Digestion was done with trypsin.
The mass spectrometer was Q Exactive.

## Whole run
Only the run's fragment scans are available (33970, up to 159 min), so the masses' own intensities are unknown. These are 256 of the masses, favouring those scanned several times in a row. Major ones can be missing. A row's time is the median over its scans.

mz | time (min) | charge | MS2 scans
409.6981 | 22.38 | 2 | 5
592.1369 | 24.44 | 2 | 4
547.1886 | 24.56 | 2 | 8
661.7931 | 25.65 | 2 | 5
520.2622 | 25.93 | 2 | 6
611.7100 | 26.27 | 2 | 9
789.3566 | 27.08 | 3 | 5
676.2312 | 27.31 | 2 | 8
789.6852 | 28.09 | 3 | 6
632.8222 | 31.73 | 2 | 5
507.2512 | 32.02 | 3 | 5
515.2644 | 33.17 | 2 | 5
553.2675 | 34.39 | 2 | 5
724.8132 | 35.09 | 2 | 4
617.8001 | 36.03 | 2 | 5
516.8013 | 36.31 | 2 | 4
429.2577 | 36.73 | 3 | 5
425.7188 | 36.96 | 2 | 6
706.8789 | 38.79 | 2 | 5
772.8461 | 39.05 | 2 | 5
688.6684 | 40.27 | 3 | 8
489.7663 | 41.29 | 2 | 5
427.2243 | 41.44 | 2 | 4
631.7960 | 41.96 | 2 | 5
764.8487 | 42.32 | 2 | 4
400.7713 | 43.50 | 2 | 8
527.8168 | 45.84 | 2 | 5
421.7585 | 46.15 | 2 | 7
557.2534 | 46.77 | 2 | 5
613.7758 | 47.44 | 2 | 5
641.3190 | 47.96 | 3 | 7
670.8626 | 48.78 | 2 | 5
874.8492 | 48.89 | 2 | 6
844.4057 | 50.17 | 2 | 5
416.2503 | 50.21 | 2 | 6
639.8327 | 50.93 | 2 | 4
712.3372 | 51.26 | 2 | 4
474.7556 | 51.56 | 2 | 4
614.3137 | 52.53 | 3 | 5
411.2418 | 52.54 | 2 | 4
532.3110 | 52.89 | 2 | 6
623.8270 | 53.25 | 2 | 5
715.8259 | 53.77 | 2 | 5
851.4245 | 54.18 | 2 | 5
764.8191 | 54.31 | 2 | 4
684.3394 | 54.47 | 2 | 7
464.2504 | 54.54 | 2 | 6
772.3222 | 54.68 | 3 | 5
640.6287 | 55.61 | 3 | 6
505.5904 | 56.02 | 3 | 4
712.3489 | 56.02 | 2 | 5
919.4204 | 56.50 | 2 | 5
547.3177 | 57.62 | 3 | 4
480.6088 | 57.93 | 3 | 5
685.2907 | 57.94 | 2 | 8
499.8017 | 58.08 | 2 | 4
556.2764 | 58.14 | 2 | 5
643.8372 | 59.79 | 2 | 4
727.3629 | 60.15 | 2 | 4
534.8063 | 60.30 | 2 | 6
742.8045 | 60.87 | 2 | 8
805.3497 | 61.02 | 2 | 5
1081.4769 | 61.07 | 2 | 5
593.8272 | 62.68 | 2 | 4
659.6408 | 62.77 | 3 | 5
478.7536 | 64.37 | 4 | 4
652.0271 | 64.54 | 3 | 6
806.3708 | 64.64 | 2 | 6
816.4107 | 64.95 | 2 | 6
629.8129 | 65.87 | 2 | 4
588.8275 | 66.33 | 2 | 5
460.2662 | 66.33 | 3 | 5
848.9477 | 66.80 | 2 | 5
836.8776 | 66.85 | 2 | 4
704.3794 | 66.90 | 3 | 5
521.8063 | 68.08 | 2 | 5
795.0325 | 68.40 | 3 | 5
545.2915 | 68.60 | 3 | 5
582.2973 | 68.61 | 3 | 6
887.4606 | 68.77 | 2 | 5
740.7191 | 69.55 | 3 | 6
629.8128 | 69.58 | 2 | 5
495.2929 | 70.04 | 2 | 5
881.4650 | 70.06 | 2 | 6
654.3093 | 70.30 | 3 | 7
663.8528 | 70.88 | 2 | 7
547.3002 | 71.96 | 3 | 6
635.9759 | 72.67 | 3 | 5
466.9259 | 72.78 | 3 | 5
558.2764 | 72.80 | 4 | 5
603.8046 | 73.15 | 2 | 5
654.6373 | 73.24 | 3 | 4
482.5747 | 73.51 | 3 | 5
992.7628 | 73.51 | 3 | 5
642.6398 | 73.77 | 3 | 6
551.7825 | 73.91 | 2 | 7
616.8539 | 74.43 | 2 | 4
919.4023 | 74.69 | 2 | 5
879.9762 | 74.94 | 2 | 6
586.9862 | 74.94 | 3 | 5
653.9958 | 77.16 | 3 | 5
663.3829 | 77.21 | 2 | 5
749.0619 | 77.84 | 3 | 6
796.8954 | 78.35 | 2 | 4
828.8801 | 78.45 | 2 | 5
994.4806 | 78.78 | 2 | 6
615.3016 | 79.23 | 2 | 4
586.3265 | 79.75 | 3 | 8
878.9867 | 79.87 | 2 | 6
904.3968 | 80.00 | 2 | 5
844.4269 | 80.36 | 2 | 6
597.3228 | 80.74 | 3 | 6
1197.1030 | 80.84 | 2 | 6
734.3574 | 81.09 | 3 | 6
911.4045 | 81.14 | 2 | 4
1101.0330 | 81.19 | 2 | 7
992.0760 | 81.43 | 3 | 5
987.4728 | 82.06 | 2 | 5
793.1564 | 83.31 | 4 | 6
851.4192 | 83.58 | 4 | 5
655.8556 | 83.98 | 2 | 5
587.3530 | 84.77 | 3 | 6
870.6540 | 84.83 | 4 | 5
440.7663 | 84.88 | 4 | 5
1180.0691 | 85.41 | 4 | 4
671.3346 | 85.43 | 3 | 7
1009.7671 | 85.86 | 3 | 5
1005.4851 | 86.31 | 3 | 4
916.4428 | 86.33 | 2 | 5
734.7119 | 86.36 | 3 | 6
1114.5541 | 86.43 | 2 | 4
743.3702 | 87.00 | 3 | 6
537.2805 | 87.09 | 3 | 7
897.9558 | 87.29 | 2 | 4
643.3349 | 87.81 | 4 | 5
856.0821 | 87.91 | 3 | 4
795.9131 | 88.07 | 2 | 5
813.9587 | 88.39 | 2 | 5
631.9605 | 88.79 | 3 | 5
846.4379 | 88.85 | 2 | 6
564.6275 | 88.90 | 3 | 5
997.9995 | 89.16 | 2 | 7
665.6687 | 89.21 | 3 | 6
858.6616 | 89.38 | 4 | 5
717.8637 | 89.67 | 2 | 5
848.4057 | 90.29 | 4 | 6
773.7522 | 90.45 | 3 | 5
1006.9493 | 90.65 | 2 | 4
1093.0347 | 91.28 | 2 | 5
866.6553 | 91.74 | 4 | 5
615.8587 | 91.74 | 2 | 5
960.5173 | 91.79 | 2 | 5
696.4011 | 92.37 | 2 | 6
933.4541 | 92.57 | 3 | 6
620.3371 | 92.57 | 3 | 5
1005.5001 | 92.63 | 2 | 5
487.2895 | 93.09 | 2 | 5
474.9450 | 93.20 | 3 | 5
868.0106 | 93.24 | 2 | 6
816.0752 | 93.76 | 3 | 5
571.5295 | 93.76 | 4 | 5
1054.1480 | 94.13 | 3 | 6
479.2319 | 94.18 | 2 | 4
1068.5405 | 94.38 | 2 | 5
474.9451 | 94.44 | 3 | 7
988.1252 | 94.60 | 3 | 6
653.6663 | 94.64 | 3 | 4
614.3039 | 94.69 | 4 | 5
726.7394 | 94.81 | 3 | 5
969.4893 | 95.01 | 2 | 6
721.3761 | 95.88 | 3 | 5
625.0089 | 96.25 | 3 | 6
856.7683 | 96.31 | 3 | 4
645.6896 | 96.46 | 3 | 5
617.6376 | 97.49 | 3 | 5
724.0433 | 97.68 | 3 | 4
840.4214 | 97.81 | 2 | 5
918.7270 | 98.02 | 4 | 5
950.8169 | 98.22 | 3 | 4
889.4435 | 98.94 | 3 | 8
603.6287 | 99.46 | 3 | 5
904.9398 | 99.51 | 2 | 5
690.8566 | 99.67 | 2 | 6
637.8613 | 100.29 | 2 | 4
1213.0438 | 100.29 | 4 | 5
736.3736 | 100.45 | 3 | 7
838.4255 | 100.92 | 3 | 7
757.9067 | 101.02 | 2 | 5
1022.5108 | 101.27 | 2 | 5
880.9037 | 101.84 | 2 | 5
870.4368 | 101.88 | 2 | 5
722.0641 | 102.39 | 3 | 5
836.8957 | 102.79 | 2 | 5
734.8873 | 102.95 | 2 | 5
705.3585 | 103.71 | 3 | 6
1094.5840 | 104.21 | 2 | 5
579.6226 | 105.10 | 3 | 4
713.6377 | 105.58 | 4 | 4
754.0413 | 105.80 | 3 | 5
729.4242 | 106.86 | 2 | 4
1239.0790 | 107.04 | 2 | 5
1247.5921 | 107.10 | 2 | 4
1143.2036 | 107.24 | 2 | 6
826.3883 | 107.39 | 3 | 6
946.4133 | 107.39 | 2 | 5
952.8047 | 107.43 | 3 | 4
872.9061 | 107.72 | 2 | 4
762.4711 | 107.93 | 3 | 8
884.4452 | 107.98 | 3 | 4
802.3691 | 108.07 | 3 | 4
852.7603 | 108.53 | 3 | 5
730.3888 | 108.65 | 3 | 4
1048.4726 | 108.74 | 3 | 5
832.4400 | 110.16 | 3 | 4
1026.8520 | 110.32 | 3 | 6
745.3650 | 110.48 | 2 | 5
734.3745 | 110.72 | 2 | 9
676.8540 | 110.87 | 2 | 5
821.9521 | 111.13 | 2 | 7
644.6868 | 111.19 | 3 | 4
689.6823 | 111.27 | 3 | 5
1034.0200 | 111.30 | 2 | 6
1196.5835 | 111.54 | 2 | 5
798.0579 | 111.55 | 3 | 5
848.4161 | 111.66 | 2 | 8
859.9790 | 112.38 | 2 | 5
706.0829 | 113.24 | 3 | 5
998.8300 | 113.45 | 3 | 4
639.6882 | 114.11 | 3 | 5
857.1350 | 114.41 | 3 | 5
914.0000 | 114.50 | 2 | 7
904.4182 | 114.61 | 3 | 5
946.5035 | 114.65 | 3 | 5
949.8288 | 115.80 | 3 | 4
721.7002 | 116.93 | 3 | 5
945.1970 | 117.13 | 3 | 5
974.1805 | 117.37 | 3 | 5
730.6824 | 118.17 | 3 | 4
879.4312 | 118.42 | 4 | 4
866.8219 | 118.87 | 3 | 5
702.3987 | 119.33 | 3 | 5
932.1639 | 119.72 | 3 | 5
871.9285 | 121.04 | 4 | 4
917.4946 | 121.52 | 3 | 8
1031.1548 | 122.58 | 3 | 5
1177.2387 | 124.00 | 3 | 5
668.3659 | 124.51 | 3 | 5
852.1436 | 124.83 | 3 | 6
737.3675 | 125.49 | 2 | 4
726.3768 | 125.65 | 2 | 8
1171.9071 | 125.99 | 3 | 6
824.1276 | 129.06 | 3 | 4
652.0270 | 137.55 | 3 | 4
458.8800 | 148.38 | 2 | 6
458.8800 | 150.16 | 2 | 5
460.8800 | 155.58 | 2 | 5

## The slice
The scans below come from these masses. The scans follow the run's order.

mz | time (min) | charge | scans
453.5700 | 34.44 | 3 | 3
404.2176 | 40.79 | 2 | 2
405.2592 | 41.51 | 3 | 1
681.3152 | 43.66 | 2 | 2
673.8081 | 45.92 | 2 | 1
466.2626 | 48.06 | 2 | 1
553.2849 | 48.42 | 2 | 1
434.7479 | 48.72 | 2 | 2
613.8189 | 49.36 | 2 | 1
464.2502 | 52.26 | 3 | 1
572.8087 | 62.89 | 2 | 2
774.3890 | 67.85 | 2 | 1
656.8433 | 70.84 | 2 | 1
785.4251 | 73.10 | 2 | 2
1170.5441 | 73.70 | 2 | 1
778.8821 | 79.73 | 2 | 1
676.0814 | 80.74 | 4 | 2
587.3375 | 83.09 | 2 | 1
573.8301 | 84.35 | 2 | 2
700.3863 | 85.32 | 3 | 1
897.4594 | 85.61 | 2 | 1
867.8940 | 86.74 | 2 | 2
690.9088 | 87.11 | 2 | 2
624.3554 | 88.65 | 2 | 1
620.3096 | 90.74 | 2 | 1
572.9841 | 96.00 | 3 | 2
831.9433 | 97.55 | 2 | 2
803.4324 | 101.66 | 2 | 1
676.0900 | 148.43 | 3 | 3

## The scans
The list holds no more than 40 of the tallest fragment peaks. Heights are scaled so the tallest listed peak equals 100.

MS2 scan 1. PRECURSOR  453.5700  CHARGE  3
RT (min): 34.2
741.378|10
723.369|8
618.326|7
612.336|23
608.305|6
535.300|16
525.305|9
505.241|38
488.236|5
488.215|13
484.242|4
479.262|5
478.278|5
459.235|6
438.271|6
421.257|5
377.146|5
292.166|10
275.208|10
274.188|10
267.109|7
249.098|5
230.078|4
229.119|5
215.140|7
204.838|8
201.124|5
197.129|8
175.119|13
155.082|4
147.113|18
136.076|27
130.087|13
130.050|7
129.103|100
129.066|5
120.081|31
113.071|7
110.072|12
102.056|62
Fragment matches:
102.056 Imm-E
120.081 Imm-F
129.103 y1-H2O
130.087 y1-NH3
136.076 Imm-Y
147.113 y1
275.208 y2
377.146 int. FND
438.271 y3
488.215 b4-NH3
505.241 b4
525.305 y4
612.336 y5
618.326 b5
723.369 y6-H2O
741.378 y6
Ranking:
- KFNDLESSYKK - secure, 99%

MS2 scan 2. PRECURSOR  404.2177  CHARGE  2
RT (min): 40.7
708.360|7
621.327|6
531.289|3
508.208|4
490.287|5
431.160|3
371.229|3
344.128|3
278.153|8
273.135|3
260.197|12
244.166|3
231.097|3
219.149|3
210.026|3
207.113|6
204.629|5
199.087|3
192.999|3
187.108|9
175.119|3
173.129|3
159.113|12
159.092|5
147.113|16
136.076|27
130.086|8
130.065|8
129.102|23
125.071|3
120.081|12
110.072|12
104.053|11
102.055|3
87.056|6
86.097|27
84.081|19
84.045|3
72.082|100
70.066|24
Fragment matches:
72.082 Imm-V
84.045 Imm-E-H2O
84.081 Imm-K-NH3
86.097 Imm-L/I
102.055 Imm-E
104.053 Imm-M
129.102 y1-H2O
130.086 y1-NH3
147.113 y1
159.113 a2
187.108 b2
231.097 int. TE
260.197 y2
371.229 y3-H2O
490.287 y4
621.327 y5
708.360 y6
Ranking:
- VSMTELK - probable, 90%

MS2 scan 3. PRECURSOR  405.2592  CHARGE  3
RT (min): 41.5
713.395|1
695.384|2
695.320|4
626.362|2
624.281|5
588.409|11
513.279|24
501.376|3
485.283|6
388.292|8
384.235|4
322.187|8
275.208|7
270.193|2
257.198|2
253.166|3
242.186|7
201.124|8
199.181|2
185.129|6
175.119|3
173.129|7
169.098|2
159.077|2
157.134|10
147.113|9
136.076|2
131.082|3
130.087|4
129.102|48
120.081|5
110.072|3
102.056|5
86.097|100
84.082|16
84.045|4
Fragment matches:
84.045 Imm-E-H2O
84.082 Imm-K-NH3
86.097 Imm-L/I
102.056 Imm-E
129.102 y1-H2O
130.087 y1-NH3
147.113 y1
173.129 int. IS-CO
201.124 int. IS
242.186 int. LK
253.166 b2-NH3
257.198 y2-H2O
270.193 b2
275.208 y2
384.235 b3
388.292 y3
485.283 a4
501.376 y4
513.279 b4
588.409 y5
626.362 b5
695.384 b6-H2O
713.395 b6
Ranking:
- LRNEISILKK - secure, 99%

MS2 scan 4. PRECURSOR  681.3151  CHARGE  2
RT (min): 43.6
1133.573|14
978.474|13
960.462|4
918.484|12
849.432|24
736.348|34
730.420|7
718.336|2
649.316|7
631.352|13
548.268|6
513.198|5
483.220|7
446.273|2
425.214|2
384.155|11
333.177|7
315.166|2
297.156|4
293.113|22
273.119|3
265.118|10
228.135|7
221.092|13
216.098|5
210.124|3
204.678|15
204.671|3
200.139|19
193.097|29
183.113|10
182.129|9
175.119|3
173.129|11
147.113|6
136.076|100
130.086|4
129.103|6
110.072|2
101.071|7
Fragment matches:
101.071 Imm-Q
129.103 y1-H2O
130.086 y1-NH3
136.076 Imm-Y
147.113 y1
193.097 a2
216.098 int. SQ
221.092 b2
265.118 int. YE-CO
273.119 int. SQG
293.113 int. YE
315.166 y3-H2O
333.177 y3
384.155 b3
513.198 b4
548.268 y5
649.316 y6
718.336 y7-H2O
736.348 y7
849.432 y8
960.462 y9-H2O
978.474 y9
Ranking:
- GYYEISTSQGEK - secure, 99%

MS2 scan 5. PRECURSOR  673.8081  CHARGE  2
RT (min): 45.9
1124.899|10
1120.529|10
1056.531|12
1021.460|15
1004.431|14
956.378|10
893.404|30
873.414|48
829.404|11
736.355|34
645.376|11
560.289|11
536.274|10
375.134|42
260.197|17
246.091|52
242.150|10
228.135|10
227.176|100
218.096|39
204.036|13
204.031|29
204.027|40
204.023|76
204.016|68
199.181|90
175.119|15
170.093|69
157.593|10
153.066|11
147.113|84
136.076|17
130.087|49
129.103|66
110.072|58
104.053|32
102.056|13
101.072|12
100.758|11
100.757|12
Fragment matches:
102.056 Imm-E
104.053 Imm-M
110.072 Imm-H
129.103 y1-H2O
130.087 y1-NH3
147.113 y1
218.096 a2
246.091 b2
260.197 y2
375.134 b3
736.355 y6
873.414 y7
956.378 b8
Ranking:
- NMEVHTDEMLK - secure, 99%

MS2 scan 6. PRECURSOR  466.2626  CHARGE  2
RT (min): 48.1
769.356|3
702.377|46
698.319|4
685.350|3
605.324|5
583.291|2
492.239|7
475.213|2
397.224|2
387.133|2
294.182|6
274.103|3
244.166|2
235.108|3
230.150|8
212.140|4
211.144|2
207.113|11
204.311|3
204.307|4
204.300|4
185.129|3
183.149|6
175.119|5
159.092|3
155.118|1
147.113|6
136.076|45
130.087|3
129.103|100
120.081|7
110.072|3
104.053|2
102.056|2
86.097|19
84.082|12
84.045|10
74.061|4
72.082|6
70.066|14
Fragment matches:
70.066 Imm-P
74.061 a1
84.082 Imm-K-NH3
86.097 Imm-L/I
104.053 Imm-M
159.092 Imm-W
175.119 y1
212.140 b2-H2O
230.150 b2
397.224 int. PLW
475.213 y3-NH3
492.239 y3
605.324 y4
685.350 y5-NH3
702.377 y5
Ranking:
- TKPLWMR - probable, 95%

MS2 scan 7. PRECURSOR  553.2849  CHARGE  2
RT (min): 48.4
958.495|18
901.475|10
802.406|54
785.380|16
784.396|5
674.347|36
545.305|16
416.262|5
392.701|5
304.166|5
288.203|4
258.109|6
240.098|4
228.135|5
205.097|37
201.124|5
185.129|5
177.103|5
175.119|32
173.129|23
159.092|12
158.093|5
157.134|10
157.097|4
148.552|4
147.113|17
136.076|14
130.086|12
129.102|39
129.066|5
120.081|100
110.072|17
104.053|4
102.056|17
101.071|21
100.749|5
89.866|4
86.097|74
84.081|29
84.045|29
Fragment matches:
84.045 Imm-E-H2O
86.097 Imm-L/I
101.071 Imm-Q
102.056 Imm-E
120.081 Imm-F
129.102 int. GV-CO
157.097 int. GV
158.093 y1-NH3
175.119 y1
177.103 a2
205.097 b2
228.135 int. VQ
240.098 int. QE-H2O
258.109 int. QE
288.203 y2
304.166 b3
392.701 y6-H2O(2+)
416.262 y3
545.305 y4
674.347 y5
784.396 y6-H2O
785.380 y6-NH3
802.406 y6
901.475 y7
958.495 y8
Ranking:
- FGVQEEQLR - secure, 99%

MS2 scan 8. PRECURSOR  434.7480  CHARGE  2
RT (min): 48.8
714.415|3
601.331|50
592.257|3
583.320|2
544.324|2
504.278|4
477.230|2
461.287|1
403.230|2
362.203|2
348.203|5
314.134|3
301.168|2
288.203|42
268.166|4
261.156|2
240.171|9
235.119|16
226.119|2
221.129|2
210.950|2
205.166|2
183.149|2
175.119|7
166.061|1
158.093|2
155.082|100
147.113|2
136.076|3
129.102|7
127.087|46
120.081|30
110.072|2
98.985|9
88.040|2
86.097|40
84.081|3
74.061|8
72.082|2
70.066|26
Fragment matches:
70.066 Imm-P
74.061 Imm-T
86.097 Imm-L/I
88.040 Imm-D
127.087 a2
155.082 b2
158.093 y1-NH3
175.119 y1
240.171 a3
268.166 b3
288.203 y2
301.168 y5(2+)
314.134 int. PTD
403.230 y3
504.278 y4
583.320 y5-H2O
601.331 y5
714.415 y6
Ranking:
- GPIPTDLR - secure, 99%

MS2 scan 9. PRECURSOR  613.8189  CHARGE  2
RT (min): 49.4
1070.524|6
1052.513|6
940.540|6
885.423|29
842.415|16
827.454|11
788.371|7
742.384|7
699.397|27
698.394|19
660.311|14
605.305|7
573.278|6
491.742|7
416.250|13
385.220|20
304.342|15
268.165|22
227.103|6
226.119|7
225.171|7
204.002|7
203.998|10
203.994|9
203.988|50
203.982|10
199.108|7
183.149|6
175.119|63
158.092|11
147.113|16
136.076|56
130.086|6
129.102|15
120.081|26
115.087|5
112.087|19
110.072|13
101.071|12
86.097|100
Fragment matches:
86.097 Imm-L/I
112.087 Imm-R-NH3
120.081 Imm-F
136.076 Imm-Y
158.092 y1-NH3
175.119 y1
385.220 b3
605.305 precursor-NH3(2+)
742.384 b7
842.415 y7
1052.513 b9
1070.524 y9
Ranking:
- RLDGSVNFYR - uncertain, 60%

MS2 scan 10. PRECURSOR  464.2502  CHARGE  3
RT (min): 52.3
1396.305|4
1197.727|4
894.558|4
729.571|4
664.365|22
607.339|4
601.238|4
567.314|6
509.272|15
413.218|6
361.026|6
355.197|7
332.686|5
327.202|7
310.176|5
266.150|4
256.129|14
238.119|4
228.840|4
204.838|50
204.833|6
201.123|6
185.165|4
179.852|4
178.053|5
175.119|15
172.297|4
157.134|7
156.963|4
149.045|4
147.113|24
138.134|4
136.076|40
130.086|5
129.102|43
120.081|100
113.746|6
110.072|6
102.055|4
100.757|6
Fragment matches:
120.081 Imm-F
129.102 y1-H2O
130.086 y1-NH3
136.076 Imm-Y
147.113 y1
238.119 int. APS-H2O
256.129 int. APS
266.150 int. PPA
310.176 y2
332.686 y6(2+)
355.197 int. PSAV
413.218 int. PPAF
509.272 b5
567.314 y5
664.365 y6
Ranking:
- DKPPAFAPSAVYK - probable, 90%

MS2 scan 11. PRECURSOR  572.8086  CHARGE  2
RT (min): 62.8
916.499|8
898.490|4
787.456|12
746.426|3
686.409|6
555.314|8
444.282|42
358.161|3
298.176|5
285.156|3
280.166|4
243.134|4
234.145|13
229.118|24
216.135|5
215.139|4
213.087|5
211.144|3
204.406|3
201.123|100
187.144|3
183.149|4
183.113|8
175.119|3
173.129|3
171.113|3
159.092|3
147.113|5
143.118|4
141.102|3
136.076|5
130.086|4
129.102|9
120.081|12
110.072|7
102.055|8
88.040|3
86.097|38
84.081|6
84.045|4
Fragment matches:
84.045 Imm-E-H2O
84.081 Imm-K-NH3
86.097 Imm-L/I
88.040 a1
102.055 Imm-E
129.102 y1-H2O
130.086 y1-NH3
147.113 y1
183.149 int. PL-CO
187.144 int. TL-CO
201.123 a2
211.144 int. PL
215.139 int. TL
216.135 y2-H2O
229.118 b2
234.145 y2
243.134 int. LE
280.166 int. PLS-H2O
298.176 int. PLS
358.161 b3
444.282 y4
555.314 y5-H2O
686.409 y6
787.456 y7
898.490 y8-H2O
916.499 y8
Ranking:
- DLETLEPLSK - secure, 99%

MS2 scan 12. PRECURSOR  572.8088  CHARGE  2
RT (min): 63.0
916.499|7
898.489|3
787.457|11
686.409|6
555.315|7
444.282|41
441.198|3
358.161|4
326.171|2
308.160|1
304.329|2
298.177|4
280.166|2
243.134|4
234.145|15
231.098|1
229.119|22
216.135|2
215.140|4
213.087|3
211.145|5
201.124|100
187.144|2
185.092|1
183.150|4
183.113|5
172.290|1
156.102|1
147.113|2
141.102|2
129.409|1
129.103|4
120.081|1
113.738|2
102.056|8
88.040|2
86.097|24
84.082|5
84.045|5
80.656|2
Same precursor as scan 11 and at about the same time. The peaks in common include scan 11's b2, b3, y1, y2, y4, y6, y7 and y8.
Fragment matches:
84.045 Imm-E-H2O
84.082 Imm-K-NH3
86.097 Imm-L/I
88.040 a1
102.056 Imm-E
129.103 y1-H2O
147.113 y1
183.150 int. PL-CO
187.144 int. TL-CO
201.124 a2
211.145 int. PL
213.087 int. ET-H2O
215.140 int. TL
216.135 y2-H2O
229.119 b2
231.098 int. ET
234.145 y2
243.134 int. LE
280.166 int. PLS-H2O
298.177 int. PLS
358.161 b3
441.198 b4-H2O
444.282 y4
555.315 y5-H2O
686.409 y6
787.457 y7
898.489 y8-H2O
916.499 y8
Ranking:
- DLETLEPLSK - secure, 99%

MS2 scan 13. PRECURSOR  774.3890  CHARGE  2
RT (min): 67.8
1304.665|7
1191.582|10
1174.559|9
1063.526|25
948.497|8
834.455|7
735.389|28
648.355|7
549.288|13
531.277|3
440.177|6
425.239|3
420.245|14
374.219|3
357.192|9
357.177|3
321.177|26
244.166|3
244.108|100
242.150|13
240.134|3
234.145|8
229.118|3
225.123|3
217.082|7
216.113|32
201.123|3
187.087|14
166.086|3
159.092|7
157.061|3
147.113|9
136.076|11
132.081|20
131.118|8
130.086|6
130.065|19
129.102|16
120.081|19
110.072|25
Fragment matches:
129.102 y1-H2O
130.086 y1-NH3
147.113 y1
159.092 Imm-W
201.123 int. VE-CO
216.113 a2
229.118 int. VE
234.145 y2
242.150 int. LQ
244.108 b2
321.177 y3
357.177 int. LQD
357.192 b3
420.245 y4
531.277 y5-H2O
549.288 y5
648.355 y6
735.389 y7
834.455 y8
948.497 y9
1063.526 y10
1174.559 y11-NH3
1191.582 y11
1304.665 y12
Ranking:
- GWLQDNVSVEVSSK - secure, 99%

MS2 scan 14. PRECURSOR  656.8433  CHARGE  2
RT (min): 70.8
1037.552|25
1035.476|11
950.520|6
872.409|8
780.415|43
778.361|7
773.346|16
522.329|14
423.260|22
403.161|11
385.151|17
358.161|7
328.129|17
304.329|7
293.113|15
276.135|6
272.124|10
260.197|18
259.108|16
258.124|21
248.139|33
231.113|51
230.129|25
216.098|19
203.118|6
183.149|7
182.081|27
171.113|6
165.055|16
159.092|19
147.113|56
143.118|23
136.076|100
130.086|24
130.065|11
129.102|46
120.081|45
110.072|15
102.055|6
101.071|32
Fragment matches:
101.071 a1
102.055 Imm-E
120.081 Imm-F
129.102 y1-H2O
130.086 y1-NH3
136.076 Imm-Y
143.118 int. GI-CO
147.113 y1
171.113 int. GI
248.139 a2
258.124 b2-H2O
259.108 b2-NH3
260.197 y2
276.135 b2
358.161 int. EEV
403.161 b4-NH3
423.260 y3
522.329 y4
773.346 b7-H2O
780.415 y6
872.409 b8-H2O
950.520 y8
1035.476 b9-H2O
1037.552 y9
Ranking:
- QFSGIEEVYLK - secure, 99%

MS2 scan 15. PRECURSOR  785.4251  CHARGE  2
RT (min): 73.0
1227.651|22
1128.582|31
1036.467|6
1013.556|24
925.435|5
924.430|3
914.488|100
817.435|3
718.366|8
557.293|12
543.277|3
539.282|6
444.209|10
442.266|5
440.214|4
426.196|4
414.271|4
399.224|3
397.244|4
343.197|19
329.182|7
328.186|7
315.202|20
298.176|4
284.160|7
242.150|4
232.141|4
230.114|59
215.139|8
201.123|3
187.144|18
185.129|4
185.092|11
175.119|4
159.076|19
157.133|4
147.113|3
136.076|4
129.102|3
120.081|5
Fragment matches:
157.133 int. AI-CO
159.076 b2
175.119 y1
185.129 int. AI
230.114 b3
232.141 y2
242.150 int. GAI
315.202 a4
328.186 int. IVD
343.197 b4
399.224 int. AIVD
414.271 a5
442.266 b5
539.282 b6-H2O
557.293 b6
718.366 y7
817.435 y8
914.488 y9
1013.556 y10
1128.582 y11
1227.651 y12
Ranking:
- TGAIVDVPVGQGMLGR - secure, 99%

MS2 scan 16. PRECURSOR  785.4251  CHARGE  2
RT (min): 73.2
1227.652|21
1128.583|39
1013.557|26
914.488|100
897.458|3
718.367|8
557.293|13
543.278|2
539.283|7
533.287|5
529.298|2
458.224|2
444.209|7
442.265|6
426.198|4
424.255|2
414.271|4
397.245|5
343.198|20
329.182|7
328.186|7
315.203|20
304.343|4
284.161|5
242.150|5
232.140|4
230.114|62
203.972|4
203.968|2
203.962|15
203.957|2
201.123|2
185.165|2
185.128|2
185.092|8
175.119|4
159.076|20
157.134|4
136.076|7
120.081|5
The same precursor as scan 15 and at about the same time. Recurring here: scan 15's b6, y1, y2, y7, y9, y10, y11 and y12.
Fragment matches:
157.134 int. AI-CO
159.076 b2
175.119 y1
185.128 int. AI
230.114 b3
232.140 y2
242.150 int. GAI
315.203 a4
328.186 int. IVD
343.198 b4
414.271 a5
424.255 b5-H2O
442.265 b5
529.298 a6
533.287 y5
539.283 b6-H2O
557.293 b6
718.367 y7
897.458 y9-NH3
914.488 y9
1013.557 y10
1128.583 y11
1227.652 y12
Ranking:
- TGAIVDVPVGQGMLGR - secure, 99%

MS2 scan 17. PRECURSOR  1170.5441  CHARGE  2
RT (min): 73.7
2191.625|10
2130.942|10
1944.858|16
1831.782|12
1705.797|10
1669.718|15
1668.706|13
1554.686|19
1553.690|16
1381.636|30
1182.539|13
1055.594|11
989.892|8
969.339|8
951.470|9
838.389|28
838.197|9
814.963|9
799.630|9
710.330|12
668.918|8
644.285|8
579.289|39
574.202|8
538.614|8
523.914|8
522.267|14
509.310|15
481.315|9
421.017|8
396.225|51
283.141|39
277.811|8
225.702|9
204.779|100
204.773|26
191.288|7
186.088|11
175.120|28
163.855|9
Fragment matches:
175.120 y1
186.088 int. GQ
283.141 int. PGQ
396.225 b4
481.315 a5
509.310 b5
522.267 y4
579.289 y5
710.330 y6
838.389 y7
951.470 y8
1182.539 y10
1381.636 y12
1553.690 y14
1554.686 y14 iso1
1668.706 y15
1669.718 y15 iso1
1831.782 y16
1944.858 y17
Ranking:
- LPGQLYDGDAQC[Carbamidomethyl]ALQMGPSYR - secure, 99%

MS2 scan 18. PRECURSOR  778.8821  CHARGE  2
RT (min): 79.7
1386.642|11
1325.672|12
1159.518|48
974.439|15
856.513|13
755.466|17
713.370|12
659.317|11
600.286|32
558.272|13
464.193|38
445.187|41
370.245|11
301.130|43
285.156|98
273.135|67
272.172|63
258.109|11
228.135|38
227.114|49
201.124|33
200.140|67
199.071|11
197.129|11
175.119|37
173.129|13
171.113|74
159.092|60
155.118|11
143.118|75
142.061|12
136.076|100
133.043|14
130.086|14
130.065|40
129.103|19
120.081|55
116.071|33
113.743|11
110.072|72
Fragment matches:
110.072 Imm-H
143.118 a2
159.092 Imm-W
171.113 b2
173.129 int. IS-CO
200.140 int. NI-CO
201.124 int. IS
227.114 y2
228.135 int. NI
258.109 int. QE
285.156 b3
445.187 y4
558.272 y5
659.317 y6
974.439 y8
1159.518 y10
1386.642 y12
Ranking:
- AVNIGQEWTISMHA - secure, 99%

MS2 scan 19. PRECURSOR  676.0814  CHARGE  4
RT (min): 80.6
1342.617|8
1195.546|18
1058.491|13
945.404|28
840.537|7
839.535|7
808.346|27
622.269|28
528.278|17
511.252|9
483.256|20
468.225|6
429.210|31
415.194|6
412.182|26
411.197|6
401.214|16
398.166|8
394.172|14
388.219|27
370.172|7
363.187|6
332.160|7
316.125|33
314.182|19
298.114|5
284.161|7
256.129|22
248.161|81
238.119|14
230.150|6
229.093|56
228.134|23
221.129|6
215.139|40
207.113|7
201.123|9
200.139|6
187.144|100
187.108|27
Fragment matches:
187.108 b2
229.093 int. GGN
230.150 y2-H2O
238.119 int. PGT-H2O
248.161 y2
256.129 int. PGT
316.125 int. SGGN
363.187 y3
398.166 b5-NH3
415.194 b5
511.252 b6-NH3
528.278 b6
622.269 y6
808.346 y7
945.404 y8
1058.491 y9
1195.546 y10
1342.617 y11
Ranking:
- VSGGNLPGTFTTVQFHLHWGSDN[Deamidated]TK - probable, 90%

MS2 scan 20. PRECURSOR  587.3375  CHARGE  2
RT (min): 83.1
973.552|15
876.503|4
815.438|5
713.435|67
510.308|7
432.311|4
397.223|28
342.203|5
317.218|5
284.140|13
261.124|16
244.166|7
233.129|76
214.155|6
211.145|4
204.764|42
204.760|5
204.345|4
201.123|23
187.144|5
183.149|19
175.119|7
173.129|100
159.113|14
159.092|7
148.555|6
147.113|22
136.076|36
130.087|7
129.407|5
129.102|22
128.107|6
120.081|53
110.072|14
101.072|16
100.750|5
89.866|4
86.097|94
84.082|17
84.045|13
Fragment matches:
84.082 Imm-K-NH3
86.097 Imm-L/I
129.102 y1-H2O
130.087 y1-NH3
136.076 Imm-Y
147.113 y1
159.092 Imm-W
173.129 a2
201.123 b2
233.129 int. PY-CO
261.124 int. PY
284.140 int. PW
317.218 y3
397.223 int. PWL
510.308 int. PWLL
713.435 y6
876.503 y7
973.552 y8
Ranking:
- TVPYPWLLGK - secure, 99%

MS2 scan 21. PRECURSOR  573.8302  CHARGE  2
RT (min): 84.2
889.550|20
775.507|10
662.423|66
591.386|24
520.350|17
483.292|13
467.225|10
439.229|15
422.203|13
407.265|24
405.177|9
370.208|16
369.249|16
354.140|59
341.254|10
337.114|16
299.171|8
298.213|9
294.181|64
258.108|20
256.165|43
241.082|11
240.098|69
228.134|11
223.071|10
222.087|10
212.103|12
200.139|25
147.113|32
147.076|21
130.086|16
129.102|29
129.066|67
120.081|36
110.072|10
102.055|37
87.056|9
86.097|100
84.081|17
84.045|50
Fragment matches:
84.045 Imm-E-H2O
84.081 Imm-K-NH3
86.097 Imm-L/I
102.055 Imm-E
120.081 Imm-F
129.102 y1-H2O
130.086 y1-NH3
147.113 y1
240.098 b2-NH3
258.108 int. AEG
294.181 y2
298.213 int. LLA
370.208 b3
407.265 y3
483.292 b4
Ranking:
- QQLLAEGLFK - favoured, 70%

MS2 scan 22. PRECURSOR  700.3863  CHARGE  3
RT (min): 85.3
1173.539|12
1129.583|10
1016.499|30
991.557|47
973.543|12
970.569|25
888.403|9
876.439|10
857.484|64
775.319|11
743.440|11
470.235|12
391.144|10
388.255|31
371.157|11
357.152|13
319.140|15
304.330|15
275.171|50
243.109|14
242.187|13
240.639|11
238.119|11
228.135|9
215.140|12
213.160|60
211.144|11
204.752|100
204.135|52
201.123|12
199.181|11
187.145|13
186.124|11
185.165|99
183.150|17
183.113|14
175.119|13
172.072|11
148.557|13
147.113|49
Fragment matches:
147.113 y1
172.072 int. GGG
186.124 y2-H2O
204.135 y2
242.187 b2
275.171 y3
319.140 int. FGN
357.152 int. NQN
388.255 y4
470.235 int. INQN
743.440 y7
857.484 y8
970.569 y9
1016.499 b11
1129.583 b12
Ranking:
- KLPGGGMGFGNLINQNILAGK - probable, 90%

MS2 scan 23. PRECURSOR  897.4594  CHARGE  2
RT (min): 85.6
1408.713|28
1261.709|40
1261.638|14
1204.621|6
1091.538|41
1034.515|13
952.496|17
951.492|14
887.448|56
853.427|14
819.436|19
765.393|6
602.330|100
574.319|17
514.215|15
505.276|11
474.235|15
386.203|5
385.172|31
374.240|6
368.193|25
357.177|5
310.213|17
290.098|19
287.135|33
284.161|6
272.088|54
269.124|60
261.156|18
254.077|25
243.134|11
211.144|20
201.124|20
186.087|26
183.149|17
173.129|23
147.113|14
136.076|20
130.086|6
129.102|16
Fragment matches:
129.102 y1-H2O
130.086 y1-NH3
147.113 y1
173.129 int. TV-CO
186.087 b2
201.124 int. TV
243.134 int. EL
261.156 y2
269.124 b3-H2O
287.135 b3
357.177 int. ELN
368.193 b4-H2O
374.240 y3
385.172 int. PSEA
386.203 b4
514.215 int. PSEAE
574.319 y5
853.427 y16-NH3(2+)
887.448 y8
1034.515 y9
1204.621 y11
1261.638 y12
1408.713 y13
Ranking:
- ANTVFGLGFPSEAELNK - secure, 99%

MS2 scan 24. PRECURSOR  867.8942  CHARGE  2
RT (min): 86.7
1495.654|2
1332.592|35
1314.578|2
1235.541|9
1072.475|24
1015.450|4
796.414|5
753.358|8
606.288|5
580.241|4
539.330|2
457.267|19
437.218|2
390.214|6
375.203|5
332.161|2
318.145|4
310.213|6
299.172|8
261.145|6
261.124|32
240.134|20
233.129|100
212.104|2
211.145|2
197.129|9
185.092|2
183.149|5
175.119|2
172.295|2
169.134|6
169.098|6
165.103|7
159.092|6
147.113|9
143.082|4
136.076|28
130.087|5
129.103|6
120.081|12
Fragment matches:
120.081 Imm-F
129.103 y1-H2O
130.087 y1-NH3
136.076 Imm-Y
143.082 b2
147.113 y1
159.092 Imm-W
169.098 int. AP
233.129 int. PY-CO
240.134 b3
261.124 int. PY
318.145 int. PYG
332.161 int. APY
390.214 y3
580.241 int. PYGFD
606.288 y5
753.358 y6
1015.450 y8
1072.475 y9
1235.541 y10
1314.578 y11-H2O
1332.592 y11
1495.654 y12
Ranking:
- AAPYPYGFDFSEGWK - secure, 99%

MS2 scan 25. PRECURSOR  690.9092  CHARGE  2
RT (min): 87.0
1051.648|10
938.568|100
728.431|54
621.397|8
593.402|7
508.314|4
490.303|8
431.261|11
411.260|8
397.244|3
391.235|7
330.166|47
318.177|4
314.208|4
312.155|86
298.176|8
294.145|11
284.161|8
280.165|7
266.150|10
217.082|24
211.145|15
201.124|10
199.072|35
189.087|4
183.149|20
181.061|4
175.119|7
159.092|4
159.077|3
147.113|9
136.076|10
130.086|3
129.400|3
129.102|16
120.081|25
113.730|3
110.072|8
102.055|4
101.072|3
Fragment matches:
102.055 a1
129.102 y1-H2O
130.086 y1-NH3
147.113 y1
183.149 int. LP-CO
189.087 a2
199.072 b2-H2O
201.124 int. SL
211.145 int. LP
217.082 b2
280.165 int. PTV-H2O
298.176 int. PTV
312.155 b3-H2O
314.208 int. SLL
318.177 y3
330.166 b3
411.260 int. SLLP
431.261 y4
508.314 int. PLPTV
621.397 int. PLPTVL
728.431 y7
938.568 y9
1051.648 y10
Ranking:
- ESLLPLPTVLGNK - secure, 99%

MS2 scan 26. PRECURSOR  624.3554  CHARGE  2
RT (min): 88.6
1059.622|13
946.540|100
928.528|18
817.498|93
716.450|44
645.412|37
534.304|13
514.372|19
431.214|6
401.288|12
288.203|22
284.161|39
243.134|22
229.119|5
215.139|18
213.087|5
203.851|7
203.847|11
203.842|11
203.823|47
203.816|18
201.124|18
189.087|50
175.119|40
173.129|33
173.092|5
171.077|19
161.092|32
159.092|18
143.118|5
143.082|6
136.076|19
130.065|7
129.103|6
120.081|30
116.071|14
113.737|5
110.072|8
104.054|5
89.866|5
Fragment matches:
104.054 Imm-M
161.092 a2
171.077 b2-H2O
173.092 int. TA
173.129 int. SI-CO
175.119 y1
189.087 b2
201.124 int. SI
215.139 int. IE-CO
243.134 int. IE
284.161 b3-H2O
288.203 y2
401.288 y3
431.214 b4
514.372 y4
645.412 y5
716.450 y6
817.498 y7
928.528 y8-H2O
946.540 y8
1059.622 y9
Ranking:
- TSIETAMLLLR - secure, 99%

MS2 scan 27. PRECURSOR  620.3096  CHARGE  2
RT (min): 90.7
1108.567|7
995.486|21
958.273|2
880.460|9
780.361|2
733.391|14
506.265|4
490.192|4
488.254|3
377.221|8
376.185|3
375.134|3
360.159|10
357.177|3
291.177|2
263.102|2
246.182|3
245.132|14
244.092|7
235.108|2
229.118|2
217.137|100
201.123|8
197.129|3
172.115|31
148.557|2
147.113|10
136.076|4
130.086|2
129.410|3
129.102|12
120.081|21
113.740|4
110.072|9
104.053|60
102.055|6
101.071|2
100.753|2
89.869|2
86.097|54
Fragment matches:
86.097 Imm-L/I
102.055 Imm-E
104.053 Imm-M
120.081 Imm-F
129.102 y1-H2O
130.086 y1-NH3
147.113 y1
201.123 int. LD-CO
217.137 a2
229.118 int. LD
235.108 int. DF-CO
244.092 int. NE
245.132 b2
246.182 y2
263.102 int. DF
357.177 int. LNE
360.159 b3
375.134 int. NEM
376.185 int. LDF
377.221 y3
488.254 y4-H2O
506.265 y4
733.391 y6
880.460 y7
995.486 y8
1108.567 y9
Ranking:
- MLDFLNEMVK - secure, 99%

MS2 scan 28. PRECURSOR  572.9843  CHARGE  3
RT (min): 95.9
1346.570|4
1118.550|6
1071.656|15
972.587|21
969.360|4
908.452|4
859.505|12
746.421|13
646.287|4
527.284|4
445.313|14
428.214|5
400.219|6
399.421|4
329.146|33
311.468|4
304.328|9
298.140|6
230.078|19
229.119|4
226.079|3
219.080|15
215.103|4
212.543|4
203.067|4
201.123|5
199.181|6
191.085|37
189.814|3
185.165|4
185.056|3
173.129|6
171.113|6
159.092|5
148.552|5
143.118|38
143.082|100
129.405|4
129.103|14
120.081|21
Fragment matches:
129.103 y1-H2O
159.092 Imm-W
191.085 a2
219.080 b2
329.146 int. VDN
428.214 int. VDNV
445.313 y4
646.287 b6
746.421 y6
859.505 y7
972.587 y8
1071.656 y9
Ranking:
- SMVDNVVIIWDGLKK - probable, 90%

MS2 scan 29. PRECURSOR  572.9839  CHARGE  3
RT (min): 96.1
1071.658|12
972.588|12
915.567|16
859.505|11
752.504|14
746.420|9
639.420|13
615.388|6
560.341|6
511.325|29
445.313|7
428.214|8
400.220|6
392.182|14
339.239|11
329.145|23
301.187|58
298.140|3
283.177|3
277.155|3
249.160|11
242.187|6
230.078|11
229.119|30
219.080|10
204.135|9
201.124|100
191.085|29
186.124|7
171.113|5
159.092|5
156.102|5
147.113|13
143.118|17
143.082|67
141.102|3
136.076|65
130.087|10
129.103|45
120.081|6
Same precursor as scan 28 and at about the same time. Recurring here: scan 28's b2, y4, y6, y7, y8 and y9.
Fragment matches:
129.103 y1-H2O
130.087 y1-NH3
147.113 y1
159.092 Imm-W
191.085 a2
219.080 b2
445.313 y4
560.341 y5
746.420 y6
859.505 y7
972.588 y8
1071.658 y9
Ranking:
- SMVDNVVIIWDGLKK - secure, 99%

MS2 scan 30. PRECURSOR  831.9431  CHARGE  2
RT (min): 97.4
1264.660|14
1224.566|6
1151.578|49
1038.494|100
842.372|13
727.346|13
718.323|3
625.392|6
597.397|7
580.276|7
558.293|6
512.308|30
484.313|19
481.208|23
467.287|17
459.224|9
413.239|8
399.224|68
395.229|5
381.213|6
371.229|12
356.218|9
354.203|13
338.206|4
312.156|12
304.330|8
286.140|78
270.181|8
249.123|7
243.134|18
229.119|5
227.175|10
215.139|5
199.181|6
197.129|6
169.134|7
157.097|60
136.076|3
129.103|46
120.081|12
Fragment matches:
120.081 Imm-F
129.103 a2
157.097 b2
169.134 int. PV-CO
197.129 int. PV
199.181 int. LI-CO
215.139 int. EL-CO
227.175 int. LI
229.119 int. VE
243.134 int. EL
286.140 b3
312.156 int. PVD
338.206 int. ELI-H2O
356.218 int. ELI
371.229 a4
381.213 b4-H2O
399.224 b4
459.224 int. PVDF
481.208 y4
484.313 a5
512.308 b5
558.293 int. PVDFV
580.276 y5
597.397 a6
625.392 b6
718.323 int. PVDFVC[Carbamidomethyl]
727.346 y6
842.372 y7
1038.494 y9
1151.578 y10
1264.660 y11
Ranking:
- GVELILPVDFVC[Carbamidomethyl]SSK - secure, 99%

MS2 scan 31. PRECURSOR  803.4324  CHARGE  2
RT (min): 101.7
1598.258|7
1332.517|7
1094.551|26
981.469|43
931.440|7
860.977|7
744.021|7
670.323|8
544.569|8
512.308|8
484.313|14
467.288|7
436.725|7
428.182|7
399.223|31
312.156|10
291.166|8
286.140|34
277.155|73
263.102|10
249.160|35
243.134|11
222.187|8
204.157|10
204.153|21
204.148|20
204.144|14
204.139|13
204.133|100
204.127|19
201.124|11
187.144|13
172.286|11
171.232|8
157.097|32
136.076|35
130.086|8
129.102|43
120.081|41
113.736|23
Relative to scan 30, this peptide measures about 57.02 Da lighter. The peaks in common include that scan's b2, b3, b4 and b5. Shifted by that mass: that scan's y6 to 670.323, y9 to 981.469, y10 to 1094.551.
Fragment matches:
120.081 Imm-F
129.102 a2
130.086 y1-NH3
157.097 b2
286.140 b3
312.156 int. PVD
399.223 b4
484.313 a5
512.308 b5
670.323 y6
981.469 y9
1094.551 y10
Ranking:
- GVELILPVDFVCSSK - probable, 90%

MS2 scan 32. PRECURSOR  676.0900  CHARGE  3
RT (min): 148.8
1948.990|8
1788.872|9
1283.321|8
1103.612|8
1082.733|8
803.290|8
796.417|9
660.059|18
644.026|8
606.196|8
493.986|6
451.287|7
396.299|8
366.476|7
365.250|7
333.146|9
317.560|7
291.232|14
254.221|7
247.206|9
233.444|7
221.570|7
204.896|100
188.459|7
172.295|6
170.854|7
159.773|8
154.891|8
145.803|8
Fragment matches:
365.250 y6(2+)
Ranking:
- TLHLQIPGLVGAPKQVKVK - uncertain, 40%

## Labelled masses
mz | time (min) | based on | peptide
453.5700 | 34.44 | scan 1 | KFNDLESSYKK
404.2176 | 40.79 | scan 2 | VSMTELK
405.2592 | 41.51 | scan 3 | LRNEISILKK
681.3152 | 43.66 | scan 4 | GYYEISTSQGEK
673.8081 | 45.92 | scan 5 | NMEVHTDEMLK
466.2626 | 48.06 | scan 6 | TKPLWMR
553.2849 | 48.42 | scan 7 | FGVQEEQLR
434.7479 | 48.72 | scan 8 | GPIPTDLR
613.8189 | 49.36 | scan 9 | RLDGSVNFYR (uncertain)
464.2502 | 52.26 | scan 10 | DKPPAFAPSAVYK
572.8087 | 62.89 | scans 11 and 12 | DLETLEPLSK
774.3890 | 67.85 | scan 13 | GWLQDNVSVEVSSK
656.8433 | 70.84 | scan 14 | QFSGIEEVYLK
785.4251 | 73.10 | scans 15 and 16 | TGAIVDVPVGQGMLGR
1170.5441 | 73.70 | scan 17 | LPGQLYDGDAQC[Carbamidomethyl]ALQMGPSYR
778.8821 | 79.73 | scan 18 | AVNIGQEWTISMHA
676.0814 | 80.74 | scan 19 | VSGGNLPGTFTTVQFHLHWGSDN[Deamidated]TK
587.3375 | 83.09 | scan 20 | TVPYPWLLGK
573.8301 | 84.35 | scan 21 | QQLLAEGLFK (uncertain)
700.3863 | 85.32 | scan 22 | KLPGGGMGFGNLINQNILAGK
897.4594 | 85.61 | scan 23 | ANTVFGLGFPSEAELNK
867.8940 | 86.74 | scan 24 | AAPYPYGFDFSEGWK
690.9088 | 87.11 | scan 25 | ESLLPLPTVLGNK
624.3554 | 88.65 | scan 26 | TSIETAMLLLR
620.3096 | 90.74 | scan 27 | MLDFLNEMVK
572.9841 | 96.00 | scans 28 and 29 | SMVDNVVIIWDGLKK
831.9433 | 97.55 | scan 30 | GVELILPVDFVC[Carbamidomethyl]SSK
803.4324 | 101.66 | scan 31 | GVELILPVDFVCSSK
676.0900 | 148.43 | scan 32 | TLHLQIPGLVGAPKQVKVK (only a guess)